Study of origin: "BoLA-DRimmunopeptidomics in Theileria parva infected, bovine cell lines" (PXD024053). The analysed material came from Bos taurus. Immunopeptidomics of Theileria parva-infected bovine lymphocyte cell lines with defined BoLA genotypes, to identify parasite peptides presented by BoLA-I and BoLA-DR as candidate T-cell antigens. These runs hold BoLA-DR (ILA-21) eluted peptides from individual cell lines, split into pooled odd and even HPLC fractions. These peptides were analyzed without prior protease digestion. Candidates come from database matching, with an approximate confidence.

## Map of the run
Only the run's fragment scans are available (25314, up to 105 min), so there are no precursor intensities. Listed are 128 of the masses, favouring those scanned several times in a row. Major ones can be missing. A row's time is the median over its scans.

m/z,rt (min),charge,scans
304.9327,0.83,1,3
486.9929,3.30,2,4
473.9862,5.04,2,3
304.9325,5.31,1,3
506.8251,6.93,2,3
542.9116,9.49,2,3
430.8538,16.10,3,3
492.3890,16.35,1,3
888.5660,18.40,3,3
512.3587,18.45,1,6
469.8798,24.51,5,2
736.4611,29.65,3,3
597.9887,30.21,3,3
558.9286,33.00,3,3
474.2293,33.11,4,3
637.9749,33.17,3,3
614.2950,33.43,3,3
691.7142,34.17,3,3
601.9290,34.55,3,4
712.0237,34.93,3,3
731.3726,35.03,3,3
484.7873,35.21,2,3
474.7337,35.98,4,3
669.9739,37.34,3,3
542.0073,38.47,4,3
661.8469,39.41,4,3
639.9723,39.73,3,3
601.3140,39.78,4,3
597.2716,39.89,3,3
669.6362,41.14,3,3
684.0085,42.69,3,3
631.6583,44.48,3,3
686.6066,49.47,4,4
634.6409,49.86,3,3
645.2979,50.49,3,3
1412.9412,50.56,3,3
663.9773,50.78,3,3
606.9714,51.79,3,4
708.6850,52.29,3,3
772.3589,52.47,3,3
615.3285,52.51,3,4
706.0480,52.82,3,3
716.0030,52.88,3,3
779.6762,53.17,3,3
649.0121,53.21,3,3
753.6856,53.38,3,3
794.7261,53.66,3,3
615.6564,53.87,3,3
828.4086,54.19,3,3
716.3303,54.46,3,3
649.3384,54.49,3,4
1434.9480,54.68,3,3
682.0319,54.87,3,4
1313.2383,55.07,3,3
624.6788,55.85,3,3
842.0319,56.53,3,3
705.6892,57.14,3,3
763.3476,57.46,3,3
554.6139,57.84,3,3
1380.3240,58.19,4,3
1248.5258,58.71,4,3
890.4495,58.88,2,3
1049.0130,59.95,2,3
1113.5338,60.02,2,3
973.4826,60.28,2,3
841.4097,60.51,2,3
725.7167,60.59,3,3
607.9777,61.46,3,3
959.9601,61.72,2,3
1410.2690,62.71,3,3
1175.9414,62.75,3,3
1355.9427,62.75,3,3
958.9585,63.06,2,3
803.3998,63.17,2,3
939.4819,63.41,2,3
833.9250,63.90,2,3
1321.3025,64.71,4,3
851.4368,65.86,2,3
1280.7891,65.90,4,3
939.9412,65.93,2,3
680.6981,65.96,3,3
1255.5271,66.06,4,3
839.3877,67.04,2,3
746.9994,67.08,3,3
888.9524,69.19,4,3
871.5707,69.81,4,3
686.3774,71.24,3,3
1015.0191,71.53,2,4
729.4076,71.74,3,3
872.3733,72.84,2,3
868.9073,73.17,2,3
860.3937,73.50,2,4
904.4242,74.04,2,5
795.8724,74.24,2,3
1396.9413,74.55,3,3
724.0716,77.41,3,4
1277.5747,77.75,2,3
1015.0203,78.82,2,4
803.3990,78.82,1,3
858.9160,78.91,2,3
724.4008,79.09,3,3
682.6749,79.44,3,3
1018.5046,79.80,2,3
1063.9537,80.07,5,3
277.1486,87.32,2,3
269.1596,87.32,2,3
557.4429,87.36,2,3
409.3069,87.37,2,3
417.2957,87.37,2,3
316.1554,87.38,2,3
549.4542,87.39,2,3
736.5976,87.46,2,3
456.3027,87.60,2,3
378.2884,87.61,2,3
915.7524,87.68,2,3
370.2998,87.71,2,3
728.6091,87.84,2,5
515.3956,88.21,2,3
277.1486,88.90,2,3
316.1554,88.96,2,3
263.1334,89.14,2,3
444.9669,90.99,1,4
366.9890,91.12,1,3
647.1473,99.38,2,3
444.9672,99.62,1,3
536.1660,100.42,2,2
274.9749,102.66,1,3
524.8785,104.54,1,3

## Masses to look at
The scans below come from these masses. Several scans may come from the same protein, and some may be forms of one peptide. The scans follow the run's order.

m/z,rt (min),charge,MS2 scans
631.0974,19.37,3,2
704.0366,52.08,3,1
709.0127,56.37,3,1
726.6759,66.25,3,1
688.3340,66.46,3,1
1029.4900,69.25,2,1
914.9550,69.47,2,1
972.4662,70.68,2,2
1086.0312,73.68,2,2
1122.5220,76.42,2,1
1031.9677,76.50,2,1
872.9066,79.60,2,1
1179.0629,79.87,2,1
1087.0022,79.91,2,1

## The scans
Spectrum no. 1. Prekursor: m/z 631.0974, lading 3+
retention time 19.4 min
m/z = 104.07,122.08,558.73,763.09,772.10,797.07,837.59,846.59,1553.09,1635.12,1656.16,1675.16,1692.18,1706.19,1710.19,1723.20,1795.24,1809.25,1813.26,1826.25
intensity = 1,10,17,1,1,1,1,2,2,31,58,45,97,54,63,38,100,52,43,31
Best hit: no reliable match

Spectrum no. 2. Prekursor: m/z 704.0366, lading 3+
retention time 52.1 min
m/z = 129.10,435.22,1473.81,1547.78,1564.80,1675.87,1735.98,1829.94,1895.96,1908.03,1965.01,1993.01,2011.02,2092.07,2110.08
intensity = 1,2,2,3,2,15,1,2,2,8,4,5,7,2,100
Best hit: unknown

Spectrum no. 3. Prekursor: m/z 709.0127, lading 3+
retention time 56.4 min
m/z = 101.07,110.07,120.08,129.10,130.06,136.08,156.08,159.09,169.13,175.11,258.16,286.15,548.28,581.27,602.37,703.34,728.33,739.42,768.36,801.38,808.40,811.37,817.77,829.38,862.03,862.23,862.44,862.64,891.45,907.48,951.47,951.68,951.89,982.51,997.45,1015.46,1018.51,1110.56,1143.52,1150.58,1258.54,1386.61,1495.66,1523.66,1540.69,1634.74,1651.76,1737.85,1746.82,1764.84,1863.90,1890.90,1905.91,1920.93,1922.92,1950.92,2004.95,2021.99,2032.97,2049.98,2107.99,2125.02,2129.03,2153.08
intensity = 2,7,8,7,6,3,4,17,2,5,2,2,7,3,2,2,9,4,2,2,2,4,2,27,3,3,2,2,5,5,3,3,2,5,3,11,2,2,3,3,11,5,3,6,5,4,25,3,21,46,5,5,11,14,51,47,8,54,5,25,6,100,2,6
Best hit: [Gln->pyro-Glu]-QPERSFTWQDQHKLWVG (confidence 99%)
Annotation: [(2125.02, "parent"), (2021.99, "a16"), (1922.92, "a15"), (1950.92, "b15"), (1764.84, "b14"), (829.38, "b7"), (1651.76, "b13"), (2049.98, "b16"), (1746.82, "b14-H2O"), (159.09, "imm. W"), (1258.54, "b10"), (1015.46, "b8"), (728.33, "b6"), (120.08, "imm. F"), (110.07, "imm. H"), (1523.66, "b12"), (175.11, "y2"), (1386.61, "b11"), (2032.97, "b16-NH3"), (982.51, "y8"), (739.42, "y6"), (811.37, "b7-H2O"), (1634.74, "b13-NH3"), (1143.52, "b9"), (581.27, "b5"), (997.45, "b8-H2O"), (1495.66, "a12"), (602.37, "y5"), (101.07, "imm. Q"), (258.16, "internal-WV-CO"), (801.38, "a7"), (1110.56, "y9"), (286.15, "internal-WV")]

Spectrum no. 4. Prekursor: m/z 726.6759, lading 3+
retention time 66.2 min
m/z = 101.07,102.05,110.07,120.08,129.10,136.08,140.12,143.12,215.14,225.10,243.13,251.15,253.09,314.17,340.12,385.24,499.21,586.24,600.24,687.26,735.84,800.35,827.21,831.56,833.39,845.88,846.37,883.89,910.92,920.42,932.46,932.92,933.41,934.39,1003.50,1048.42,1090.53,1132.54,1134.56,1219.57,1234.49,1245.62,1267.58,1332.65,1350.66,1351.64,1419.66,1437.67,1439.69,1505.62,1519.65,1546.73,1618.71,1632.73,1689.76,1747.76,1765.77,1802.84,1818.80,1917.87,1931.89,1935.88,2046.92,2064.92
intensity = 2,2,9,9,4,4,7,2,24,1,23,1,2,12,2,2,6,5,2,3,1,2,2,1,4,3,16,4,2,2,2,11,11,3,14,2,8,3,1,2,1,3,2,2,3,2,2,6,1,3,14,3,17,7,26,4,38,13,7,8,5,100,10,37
Best hit: LEAVFLRDWDSPYSHDLD (confidence 99%)
Annotation: [(1935.88, "y16"), (1765.77, "y14"), (2064.92, "y17"), (215.14, "a2"), (243.13, "b2"), (1618.71, "y13"), (846.37, "y7"), (314.17, "b3"), (932.92, "y15 2+"), (2046.92, "y17-H2O"), (110.07, "imm. H"), (120.08, "imm. F"), (1917.87, "y16-H2O"), (499.21, "y4"), (586.24, "y5"), (1931.89, "b16"), (136.08, "imm. Y"), (1747.76, "y14-H2O"), (1245.62, "b10"), (1505.62, "y12"), (340.12, "internal-SHD"), (253.09, "internal-HD"), (102.05, "imm. E"), (600.24, "internal-PYSHD"), (1048.42, "y9"), (1332.65, "b11"), (225.10, "internal-SH"), (1234.49, "y10")]

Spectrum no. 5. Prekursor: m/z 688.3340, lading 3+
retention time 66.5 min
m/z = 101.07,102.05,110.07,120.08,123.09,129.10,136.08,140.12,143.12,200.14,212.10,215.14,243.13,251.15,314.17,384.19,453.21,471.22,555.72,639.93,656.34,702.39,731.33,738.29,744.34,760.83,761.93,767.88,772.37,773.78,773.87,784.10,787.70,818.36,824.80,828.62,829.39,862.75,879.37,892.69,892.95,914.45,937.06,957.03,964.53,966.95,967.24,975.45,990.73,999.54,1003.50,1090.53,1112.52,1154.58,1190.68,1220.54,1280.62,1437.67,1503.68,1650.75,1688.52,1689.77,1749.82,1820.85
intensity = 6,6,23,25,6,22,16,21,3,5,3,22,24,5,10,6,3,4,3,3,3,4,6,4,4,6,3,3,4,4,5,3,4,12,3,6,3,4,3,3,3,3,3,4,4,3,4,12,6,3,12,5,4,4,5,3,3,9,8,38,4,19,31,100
Compared with scan 4, the neutral mass is about 115.03 Da lighter. Shared peaks include that scan's b2 and b3. Shifted by that mass: that scan's y4 to 384.19 (y3 here), y5 to 471.22 (y4 here), y7 to 731.33 (y6 here), y13 to 1503.68 (y12 here), y14 to 1650.75 (y13 here).
Best hit: LEAVFLRDWDSPYSHDL (confidence 99%)
Annotation: [(1820.85, "y15"), (1650.75, "y13"), (1749.82, "y14"), (120.08, "imm. F"), (243.13, "b2"), (110.07, "imm. H"), (215.14, "a2"), (136.08, "imm. Y"), (818.36, "y7"), (975.45, "y16 2+"), (314.17, "b3"), (1503.68, "y12"), (384.19, "y3"), (102.05, "imm. E"), (731.33, "y6"), (471.22, "y4"), (453.21, "y4-H2O")]

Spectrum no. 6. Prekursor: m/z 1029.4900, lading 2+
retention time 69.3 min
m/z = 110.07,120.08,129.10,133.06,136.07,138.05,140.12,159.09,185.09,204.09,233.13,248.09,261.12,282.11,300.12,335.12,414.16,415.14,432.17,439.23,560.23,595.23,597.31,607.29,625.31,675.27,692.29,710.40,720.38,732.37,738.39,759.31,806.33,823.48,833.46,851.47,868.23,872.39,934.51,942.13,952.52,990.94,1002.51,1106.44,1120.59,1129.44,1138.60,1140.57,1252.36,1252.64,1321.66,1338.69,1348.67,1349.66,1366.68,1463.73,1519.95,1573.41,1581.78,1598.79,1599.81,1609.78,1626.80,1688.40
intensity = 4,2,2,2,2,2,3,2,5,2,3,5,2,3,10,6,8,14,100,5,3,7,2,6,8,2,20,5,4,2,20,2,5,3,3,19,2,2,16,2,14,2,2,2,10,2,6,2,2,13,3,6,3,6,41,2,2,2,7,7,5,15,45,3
Best hit: ISHTWLLTWNNPYPSDN (confidence 99%)
Annotation: [(432.17, "y4"), (1626.80, "b13"), (1366.68, "b11"), (692.29, "y6"), (738.39, "b6"), (851.47, "b7"), (934.51, "b8-H2O"), (1609.78, "b13-NH3"), (952.52, "b8"), (415.14, "y4-NH3"), (1252.64, "b10"), (1120.59, "b9-H2O"), (300.12, "internal-PSD"), (625.31, "b5"), (414.16, "y4-H2O"), (595.23, "y5"), (1349.66, "b11-NH3"), (335.12, "y3"), (1338.69, "a11"), (607.29, "b5-H2O"), (1138.60, "b9"), (248.09, "y2"), (439.23, "b4"), (806.33, "y7"), (710.40, "a6"), (185.09, "internal-PS"), (720.38, "b6-H2O"), (110.07, "imm. H"), (833.46, "b7-H2O"), (233.13, "internal-PY-CO"), (1348.67, "b11-H2O"), (560.23, "internal-PYPSD"), (823.48, "a7"), (282.11, "internal-PSD-H2O"), (133.06, "y1"), (136.07, "imm. Y"), (1463.73, "b12"), (261.12, "internal-PY"), (159.09, "imm. W"), (732.37, "b12 2+"), (1106.44, "y9"), (597.31, "a5")]

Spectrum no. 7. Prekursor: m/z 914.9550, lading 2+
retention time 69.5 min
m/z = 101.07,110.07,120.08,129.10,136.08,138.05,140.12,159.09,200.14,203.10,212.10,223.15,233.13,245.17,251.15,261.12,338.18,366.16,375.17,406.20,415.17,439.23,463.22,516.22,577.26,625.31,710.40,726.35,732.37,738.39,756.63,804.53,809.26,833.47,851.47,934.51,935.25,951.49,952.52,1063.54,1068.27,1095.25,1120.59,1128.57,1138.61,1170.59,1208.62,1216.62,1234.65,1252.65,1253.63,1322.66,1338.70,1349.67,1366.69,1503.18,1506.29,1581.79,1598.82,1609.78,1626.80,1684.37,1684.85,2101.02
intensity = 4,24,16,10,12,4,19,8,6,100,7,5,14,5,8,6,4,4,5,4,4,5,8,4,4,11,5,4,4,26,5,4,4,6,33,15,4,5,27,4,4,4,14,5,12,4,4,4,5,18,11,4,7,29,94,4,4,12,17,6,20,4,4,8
Compared with scan 6, the neutral mass is about 229.07 Da lighter. Recurring here: that scan's b6, b7, b8, b9, b10, b11, b12 2+ and b13. Shifted by that mass: that scan's y4 to 203.10 (y2 here), y5 to 366.16 (y3 here), y6 to 463.22 (y4 here), y7 to 577.26 (y5 here).
Best hit: ISHTWLLTWNNPYPS (confidence 99%)
Annotation: [(203.10, "y2"), (1366.69, "b11"), (851.47, "b7"), (1349.67, "b11-NH3"), (952.52, "b8"), (738.39, "b6"), (110.07, "imm. H"), (1626.80, "b13"), (1252.65, "b10"), (934.51, "b8-H2O"), (233.13, "internal-PY-CO"), (1120.59, "b9-H2O"), (136.08, "imm. Y"), (1138.61, "b9"), (625.31, "b5"), (463.22, "y4"), (159.09, "imm. W"), (212.10, "internal-NP"), (1338.70, "a11"), (1609.78, "b13-NH3"), (261.12, "internal-PY"), (833.47, "b7-H2O"), (439.23, "b4"), (710.40, "a6"), (375.17, "internal-NPY"), (732.37, "b12 2+"), (338.18, "b3"), (366.16, "y3"), (415.17, "internal-WNN"), (516.22, "internal-TWNN"), (577.26, "y5")]

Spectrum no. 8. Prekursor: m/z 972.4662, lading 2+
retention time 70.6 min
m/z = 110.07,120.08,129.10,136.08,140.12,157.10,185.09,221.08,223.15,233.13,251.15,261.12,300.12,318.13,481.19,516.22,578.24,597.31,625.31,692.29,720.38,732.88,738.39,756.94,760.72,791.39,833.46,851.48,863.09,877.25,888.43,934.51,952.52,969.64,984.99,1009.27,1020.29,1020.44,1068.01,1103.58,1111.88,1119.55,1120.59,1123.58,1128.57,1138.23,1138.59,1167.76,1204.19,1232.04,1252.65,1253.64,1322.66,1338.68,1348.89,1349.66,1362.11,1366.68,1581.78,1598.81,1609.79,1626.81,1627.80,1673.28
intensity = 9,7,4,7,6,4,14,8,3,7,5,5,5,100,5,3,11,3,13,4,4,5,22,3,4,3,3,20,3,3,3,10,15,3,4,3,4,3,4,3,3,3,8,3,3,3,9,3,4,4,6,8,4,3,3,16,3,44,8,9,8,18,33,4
Relative to scan 6, this peptide measures about 114.05 Da lighter. The peaks in common include that scan's b5, b6, b7, b8, b9, b10, b11 and b13. Moved by the same mass: that scan's y3 to 221.08 (y2 here), y4 to 318.13 (y3 here), y5 to 481.19 (y4 here), y6 to 578.24 (y5 here), y7 to 692.29 (y6 here).
Best hit: ISHTWLLTWNNPYPSD (confidence 99%)
Annotation: [(318.13, "y3"), (1366.68, "b11"), (1627.80, "b13 iso1"), (738.39, "b6"), (851.48, "b7"), (1626.81, "b13"), (1349.66, "b11-NH3"), (952.52, "b8"), (185.09, "internal-PS"), (625.31, "b5"), (578.24, "y5"), (934.51, "b8-H2O"), (1138.59, "b9"), (1598.81, "a13"), (110.07, "imm. H"), (221.08, "y2"), (1253.64, "b10 iso1"), (1609.79, "b13-NH3"), (1120.59, "b9-H2O"), (233.13, "internal-PY-CO"), (136.08, "imm. Y"), (1252.65, "b10"), (481.19, "y4"), (261.12, "internal-PY"), (300.12, "y3-H2O"), (720.38, "b6-H2O"), (157.10, "internal-PS-CO"), (692.29, "y6"), (597.31, "a5"), (516.22, "internal-TWNN"), (1338.68, "a11"), (833.46, "b7-H2O")]

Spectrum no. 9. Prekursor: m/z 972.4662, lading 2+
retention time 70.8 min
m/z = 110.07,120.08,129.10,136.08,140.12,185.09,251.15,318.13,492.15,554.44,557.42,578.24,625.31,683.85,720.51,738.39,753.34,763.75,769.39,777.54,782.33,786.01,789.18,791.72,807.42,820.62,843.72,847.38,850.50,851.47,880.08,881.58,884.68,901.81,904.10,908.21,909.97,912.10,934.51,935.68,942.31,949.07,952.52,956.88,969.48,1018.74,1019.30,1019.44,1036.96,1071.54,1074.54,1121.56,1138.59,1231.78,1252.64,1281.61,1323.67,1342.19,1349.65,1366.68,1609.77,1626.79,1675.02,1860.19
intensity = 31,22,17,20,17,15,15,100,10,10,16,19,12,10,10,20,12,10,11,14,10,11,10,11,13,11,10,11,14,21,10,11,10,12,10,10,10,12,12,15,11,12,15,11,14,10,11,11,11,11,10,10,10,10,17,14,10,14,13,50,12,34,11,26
Same precursor as scan 8 and at about the same time. Shared peaks include that scan's b7, b8, b9, b10, b11, b13, y3 and y5.
Best hit: ISHTWLLTWNNPYPSD (confidence 98%)
Annotation: [(318.13, "y3"), (1366.68, "b11"), (1626.79, "b13"), (110.07, "imm. H"), (851.47, "b7"), (136.08, "imm. Y"), (738.39, "b6"), (578.24, "y5"), (1252.64, "b10"), (185.09, "internal-PS"), (952.52, "b8"), (1349.65, "b11-NH3"), (1609.77, "b13-NH3"), (934.51, "b8-H2O"), (625.31, "b5"), (683.85, "b11 2+"), (1138.59, "b9")]

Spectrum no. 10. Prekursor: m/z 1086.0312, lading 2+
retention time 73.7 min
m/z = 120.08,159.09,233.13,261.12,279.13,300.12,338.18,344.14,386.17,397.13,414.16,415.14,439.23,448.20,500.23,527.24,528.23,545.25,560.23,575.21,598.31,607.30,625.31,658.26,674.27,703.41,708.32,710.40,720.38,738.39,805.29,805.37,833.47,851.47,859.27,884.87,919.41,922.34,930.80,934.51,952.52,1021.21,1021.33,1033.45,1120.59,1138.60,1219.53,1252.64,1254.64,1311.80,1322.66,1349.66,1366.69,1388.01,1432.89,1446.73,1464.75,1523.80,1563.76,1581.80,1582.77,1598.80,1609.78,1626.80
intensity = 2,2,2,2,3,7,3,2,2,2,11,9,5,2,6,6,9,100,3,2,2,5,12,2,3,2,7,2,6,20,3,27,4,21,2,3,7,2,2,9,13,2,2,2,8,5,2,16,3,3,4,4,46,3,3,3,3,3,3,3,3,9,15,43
Against scan 6, the neutral mass is about 113.08 Da heavier. Recurring here: that scan's b5, b6, b7, b8, b9, b10, b11 and b13. Moved by the same mass: scan 6's y3 to 448.20 (y4 here), y4 to 545.25 (y5 here), y5 to 708.32 (y6 here), y6 to 805.37 (y7 here), y7 to 919.41 (y8 here).
Best hit: ISHTWLLTWNNPYPSDNL (confidence 99%)
Annotation: [(545.25, "y5"), (1366.69, "b11"), (1626.80, "b13"), (805.37, "y7"), (851.47, "b7"), (738.39, "b6"), (1252.64, "b10"), (1609.78, "b13-NH3"), (952.52, "b8"), (625.31, "b5"), (414.16, "internal-PSDN"), (1598.80, "a13"), (528.23, "y5-NH3"), (934.51, "b8-H2O"), (1120.59, "b9-H2O"), (919.41, "y8"), (708.32, "y6"), (300.12, "internal-PSD"), (720.38, "b6-H2O"), (527.24, "y5-H2O"), (439.23, "b4"), (607.30, "b5-H2O"), (1138.60, "b9"), (1349.66, "b11-NH3"), (833.47, "b7-H2O"), (674.27, "internal-PYPSDN"), (338.18, "b3"), (560.23, "internal-PYPSD"), (710.40, "a6"), (159.09, "imm. W"), (233.13, "internal-PY-CO"), (1033.45, "y9"), (1219.53, "y10"), (261.12, "internal-PY"), (448.20, "y4"), (344.14, "y3-NH3")]

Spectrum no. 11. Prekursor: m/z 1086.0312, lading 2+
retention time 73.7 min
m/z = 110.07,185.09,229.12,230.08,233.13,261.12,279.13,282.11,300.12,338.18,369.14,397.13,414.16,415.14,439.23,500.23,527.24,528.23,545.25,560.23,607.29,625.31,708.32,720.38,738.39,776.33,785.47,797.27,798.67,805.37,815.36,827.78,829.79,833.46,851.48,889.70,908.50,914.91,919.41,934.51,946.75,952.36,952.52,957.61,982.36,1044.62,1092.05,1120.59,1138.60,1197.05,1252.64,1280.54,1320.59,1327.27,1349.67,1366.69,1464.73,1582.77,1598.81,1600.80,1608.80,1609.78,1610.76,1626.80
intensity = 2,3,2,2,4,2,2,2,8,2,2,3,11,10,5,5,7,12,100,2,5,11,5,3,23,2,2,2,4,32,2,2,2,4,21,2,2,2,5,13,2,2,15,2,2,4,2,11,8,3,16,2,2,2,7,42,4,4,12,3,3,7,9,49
Same precursor as scan 10 and at about the same time. Shared peaks include scan 10's b9, b10, b11, b13, y5, y6, y7 and y8.
Best hit: ISHTWLLTWNNPYPSDNL (confidence 99%)
Annotation: [(545.25, "y5"), (1626.80, "b13"), (1366.69, "b11"), (805.37, "y7"), (738.39, "b6"), (851.48, "b7"), (1252.64, "b10"), (952.52, "b8"), (934.51, "b8-H2O"), (528.23, "y5-NH3"), (1598.81, "a13"), (414.16, "internal-PSDN"), (1120.59, "b9-H2O"), (625.31, "b5"), (300.12, "internal-PSD"), (1138.60, "b9"), (1349.67, "b11-NH3"), (527.24, "y5-H2O"), (1609.78, "b13-NH3"), (708.32, "y6"), (607.29, "b5-H2O"), (919.41, "y8"), (439.23, "b4"), (833.46, "b7-H2O"), (233.13, "internal-PY-CO"), (720.38, "b6-H2O"), (1608.80, "b13-H2O"), (185.09, "internal-PS"), (1320.59, "y11"), (110.07, "imm. H"), (560.23, "internal-PYPSD"), (338.18, "b3"), (282.11, "internal-PSD-H2O"), (229.12, "y2-NH3"), (230.08, "internal-DN"), (261.12, "internal-PY")]

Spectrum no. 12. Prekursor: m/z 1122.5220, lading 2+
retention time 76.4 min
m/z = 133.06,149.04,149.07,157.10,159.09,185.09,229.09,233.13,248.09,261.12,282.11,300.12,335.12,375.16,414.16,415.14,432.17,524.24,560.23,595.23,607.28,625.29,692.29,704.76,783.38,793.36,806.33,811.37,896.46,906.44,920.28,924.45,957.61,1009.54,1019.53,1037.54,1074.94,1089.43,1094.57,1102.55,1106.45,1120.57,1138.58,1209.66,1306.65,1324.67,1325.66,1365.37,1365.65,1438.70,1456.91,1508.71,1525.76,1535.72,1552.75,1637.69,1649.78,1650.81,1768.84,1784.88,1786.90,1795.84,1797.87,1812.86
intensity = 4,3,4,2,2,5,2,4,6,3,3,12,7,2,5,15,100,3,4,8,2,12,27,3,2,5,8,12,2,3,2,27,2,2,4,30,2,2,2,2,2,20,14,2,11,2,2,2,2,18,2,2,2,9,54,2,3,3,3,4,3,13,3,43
Against scan 6, this peptide measures about 186.06 Da heavier. Recurring here: scan 6's y1, y2, y3, y4, y5, y6, y7 and y9. Moved by the same mass: that scan's b4 to 625.29 (b6 here), b5 to 811.37 (b7 here), b6 to 924.45 (b8 here), b7 to 1037.54 (b9 here), b8 to 1138.58 (b10 here).
Best hit: ADISHTWLLTWNNPYPSDN (confidence 99%)
Annotation: [(432.17, "y4"), (1552.75, "b13"), (1812.86, "b15"), (1037.54, "b9"), (924.45, "b8"), (692.29, "y6"), (1120.57, "b10-H2O"), (1438.70, "b12"), (415.14, "y4-NH3"), (1138.58, "b10"), (1795.84, "b15-NH3"), (811.37, "b7"), (625.29, "b6"), (300.12, "internal-PSD"), (1306.65, "b11-H2O"), (1535.72, "b13-NH3"), (806.33, "y7"), (595.23, "y5"), (335.12, "y3"), (248.09, "y2"), (793.36, "b7-H2O"), (185.09, "internal-PS"), (414.16, "y4-H2O"), (233.13, "internal-PY-CO"), (1784.88, "a15"), (560.23, "internal-PYPSD"), (1019.53, "b9-H2O"), (133.06, "y1"), (282.11, "internal-PSD-H2O"), (524.24, "b5"), (906.44, "b8-H2O"), (261.12, "internal-PY"), (159.09, "imm. W"), (896.46, "a8"), (157.10, "internal-PS-CO"), (1325.66, "b11 iso1"), (607.28, "b6-H2O"), (1324.67, "b11"), (375.16, "internal-NPY"), (1106.45, "y9"), (229.09, "internal-NN"), (1089.43, "y9-NH3"), (1009.54, "a9")]

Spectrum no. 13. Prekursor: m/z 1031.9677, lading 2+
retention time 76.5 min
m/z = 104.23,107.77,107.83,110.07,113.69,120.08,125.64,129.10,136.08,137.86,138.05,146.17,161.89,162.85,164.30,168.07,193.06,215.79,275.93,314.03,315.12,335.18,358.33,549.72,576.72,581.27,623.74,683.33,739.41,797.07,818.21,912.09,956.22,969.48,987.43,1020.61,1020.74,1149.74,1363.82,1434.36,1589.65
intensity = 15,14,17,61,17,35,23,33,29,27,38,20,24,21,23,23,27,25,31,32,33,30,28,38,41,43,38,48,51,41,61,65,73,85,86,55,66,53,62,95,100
Best hit: no confident match

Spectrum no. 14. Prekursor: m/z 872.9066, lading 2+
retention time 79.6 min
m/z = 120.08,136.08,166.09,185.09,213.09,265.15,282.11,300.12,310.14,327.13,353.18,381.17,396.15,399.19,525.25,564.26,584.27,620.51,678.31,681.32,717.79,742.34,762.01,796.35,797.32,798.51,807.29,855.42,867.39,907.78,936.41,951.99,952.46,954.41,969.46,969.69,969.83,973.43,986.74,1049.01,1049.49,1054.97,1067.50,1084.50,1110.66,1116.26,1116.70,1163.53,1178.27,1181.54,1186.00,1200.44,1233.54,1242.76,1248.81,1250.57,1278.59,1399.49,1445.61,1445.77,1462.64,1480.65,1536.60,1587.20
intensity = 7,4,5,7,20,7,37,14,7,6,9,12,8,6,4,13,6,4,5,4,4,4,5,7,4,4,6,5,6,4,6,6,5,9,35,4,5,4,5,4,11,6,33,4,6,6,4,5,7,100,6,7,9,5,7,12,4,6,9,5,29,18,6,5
Best hit: DPPPPYEASINPDSVF (confidence 99%)
Annotation: [(1181.54, "b11"), (282.11, "internal-PDS-H2O"), (1067.50, "b10"), (1462.64, "b14-H2O"), (213.09, "b2"), (1480.65, "b14"), (300.12, "internal-PDS"), (564.26, "y5"), (1049.49, "b10-H2O"), (954.41, "b9"), (310.14, "b3"), (796.35, "b7"), (265.15, "y2"), (120.08, "imm. F"), (185.09, "a2"), (936.41, "b9-H2O"), (867.39, "b8"), (584.27, "internal-PPPYE"), (327.13, "internal-NPD"), (399.19, "internal-PDSV"), (1163.53, "b11-H2O"), (166.09, "y1"), (678.31, "y6"), (1278.59, "b12"), (681.32, "internal-PPPPYE"), (136.08, "imm. Y")]

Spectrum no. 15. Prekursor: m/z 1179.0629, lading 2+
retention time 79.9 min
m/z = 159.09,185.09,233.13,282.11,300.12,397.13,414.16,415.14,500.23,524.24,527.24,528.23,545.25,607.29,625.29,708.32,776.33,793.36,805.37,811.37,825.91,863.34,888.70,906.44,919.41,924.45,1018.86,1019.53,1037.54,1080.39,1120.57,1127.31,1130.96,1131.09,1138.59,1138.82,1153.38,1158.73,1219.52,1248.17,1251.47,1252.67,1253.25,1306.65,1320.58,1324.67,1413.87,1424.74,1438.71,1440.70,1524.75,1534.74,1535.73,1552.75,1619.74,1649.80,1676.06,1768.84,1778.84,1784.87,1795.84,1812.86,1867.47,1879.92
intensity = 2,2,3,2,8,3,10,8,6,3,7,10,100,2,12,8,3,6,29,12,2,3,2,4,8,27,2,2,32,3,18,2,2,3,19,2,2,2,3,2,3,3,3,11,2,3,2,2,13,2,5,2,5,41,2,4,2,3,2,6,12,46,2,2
Relative to scan 12, the neutral mass is about 113.08 Da heavier. The peaks in common include that scan's b7, b8, b9, b10, b11, b12, b13 and b15. Shifted by that mass: scan 12's y4 to 545.25 (y5 here), y5 to 708.32 (y6 here), y6 to 805.37 (y7 here), y7 to 919.41 (y8 here), y9 to 1219.52 (y10 here).
Best hit: ADISHTWLLTWNNPYPSDNL (confidence 99%)
Annotation: [(545.25, "y5"), (1812.86, "b15"), (1552.75, "b13"), (1037.54, "b9"), (805.37, "y7"), (924.45, "b8"), (1138.59, "b10"), (1120.57, "b10-H2O"), (1438.71, "b12"), (811.37, "b7"), (1795.84, "b15-NH3"), (625.29, "b6"), (1306.65, "b11-H2O"), (528.23, "y5-NH3"), (414.16, "internal-PSDN"), (919.41, "y8"), (708.32, "y6"), (300.12, "internal-PSD"), (527.24, "y5-H2O"), (793.36, "b7-H2O"), (1784.87, "a15"), (1535.73, "b13-NH3"), (1524.75, "a13"), (906.44, "b8-H2O"), (1649.80, "b14"), (1219.52, "y10"), (1324.67, "b11"), (524.24, "b5"), (1320.58, "y11"), (282.11, "internal-PSD-H2O"), (1534.74, "b13-H2O"), (1019.53, "b9-H2O"), (159.09, "imm. W"), (607.29, "b6-H2O"), (185.09, "internal-PS")]

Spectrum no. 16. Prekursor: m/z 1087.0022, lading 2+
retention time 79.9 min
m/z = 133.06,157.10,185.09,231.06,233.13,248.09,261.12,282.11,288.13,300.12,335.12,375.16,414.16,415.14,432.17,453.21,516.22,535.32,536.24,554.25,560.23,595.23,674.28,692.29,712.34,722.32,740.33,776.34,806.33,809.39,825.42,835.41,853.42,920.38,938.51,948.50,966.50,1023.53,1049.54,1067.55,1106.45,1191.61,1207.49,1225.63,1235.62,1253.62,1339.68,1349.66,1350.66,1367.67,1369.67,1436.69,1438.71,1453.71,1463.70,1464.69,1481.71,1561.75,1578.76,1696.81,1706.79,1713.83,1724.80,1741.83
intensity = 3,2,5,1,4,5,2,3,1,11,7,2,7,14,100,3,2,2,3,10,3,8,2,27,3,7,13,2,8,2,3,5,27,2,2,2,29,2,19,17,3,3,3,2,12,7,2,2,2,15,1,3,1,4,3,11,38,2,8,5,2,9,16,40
Against scan 12, the neutral mass is about 71.04 Da lighter. The peaks in common include scan 12's y1, y2, y3, y4, y5, y6, y7 and y9. Moved by the same mass: scan 12's b5 to 453.21 (b4 here), b6 to 554.25 (b5 here), b7 to 740.33 (b6 here), b8 to 853.42 (b7 here), b9 to 966.50 (b8 here).
Best hit: DISHTWLLTWNNPYPSDN (confidence 99%)
Annotation: [(432.17, "y4"), (1741.83, "b14"), (1481.71, "b12"), (966.50, "b8"), (692.29, "y6"), (853.42, "b7"), (1049.54, "b9-H2O"), (1067.55, "b9"), (1724.80, "b14-NH3"), (1367.67, "b11"), (415.14, "y4-NH3"), (740.33, "b6"), (1235.62, "b10-H2O"), (300.12, "internal-PSD"), (1464.69, "b12-NH3"), (554.25, "b5"), (1713.83, "a14"), (595.23, "y5"), (806.33, "y7"), (1578.76, "b13"), (1253.62, "b10"), (722.32, "b6-H2O"), (335.12, "y3"), (414.16, "y4-H2O"), (248.09, "y2"), (185.09, "internal-PS"), (835.41, "b7-H2O"), (233.13, "internal-PY-CO"), (560.23, "internal-PYPSD"), (133.06, "y1"), (712.34, "a6"), (453.21, "b4"), (536.24, "b5-H2O"), (1106.45, "y9"), (1463.70, "b12-H2O"), (825.42, "a7"), (282.11, "internal-PSD-H2O"), (948.50, "b8-H2O"), (1339.68, "a11"), (674.28, "y6-H2O"), (938.51, "a8"), (920.38, "y8"), (261.12, "internal-PY"), (157.10, "internal-PS-CO"), (1225.63, "a10"), (1350.66, "b11-H2O iso1"), (1349.66, "b11-H2O"), (375.16, "internal-NPY"), (516.22, "internal-TWNN"), (231.06, "y2-NH3"), (288.13, "internal-TW")]

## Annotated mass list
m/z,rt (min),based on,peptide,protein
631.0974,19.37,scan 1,no label,-
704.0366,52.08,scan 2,no label,-
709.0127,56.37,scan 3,[Gln->pyro-Glu]-QPERSFTWQDQHKLWVG,DGCR2
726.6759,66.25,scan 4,LEAVFLRDWDSPYSHDLD,PLD3
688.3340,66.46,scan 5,LEAVFLRDWDSPYSHDL,PLD3
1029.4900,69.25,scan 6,ISHTWLLTWNNPYPSDN,IL4R
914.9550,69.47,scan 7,ISHTWLLTWNNPYPS,IL4R
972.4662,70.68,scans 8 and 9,ISHTWLLTWNNPYPSD,IL4R
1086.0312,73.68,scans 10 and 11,ISHTWLLTWNNPYPSDNL,IL4R
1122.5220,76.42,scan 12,ADISHTWLLTWNNPYPSDN,IL4R
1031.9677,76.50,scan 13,no label,-
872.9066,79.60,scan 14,DPPPPYEASINPDSVF,DGCR2
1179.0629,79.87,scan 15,ADISHTWLLTWNNPYPSDNL,IL4R
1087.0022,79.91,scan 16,DISHTWLLTWNNPYPSDN,IL4R

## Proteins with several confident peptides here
- Scans 3 and 14: 2 peptides of DiGeorge syndrome critical region 2 (DGCR2, A0A3Q1M6H2). These scans cover residues 199-215 and 474-489 of its 575 residues.
- Scans 4 and 5: 2 peptides of 5'-3' exonuclease PLD3 (PLD3, Q2KJJ8). These scans cover residues 460-477 of its 490 residues.
- Scans 6, 7, 8, 9, 10, 11, 12, 15 and 16: 7 peptides of Interleukin 4 receptor (IL4R, A0ABI0NJ24). These scans cover residues 136-155 of its 844 residues.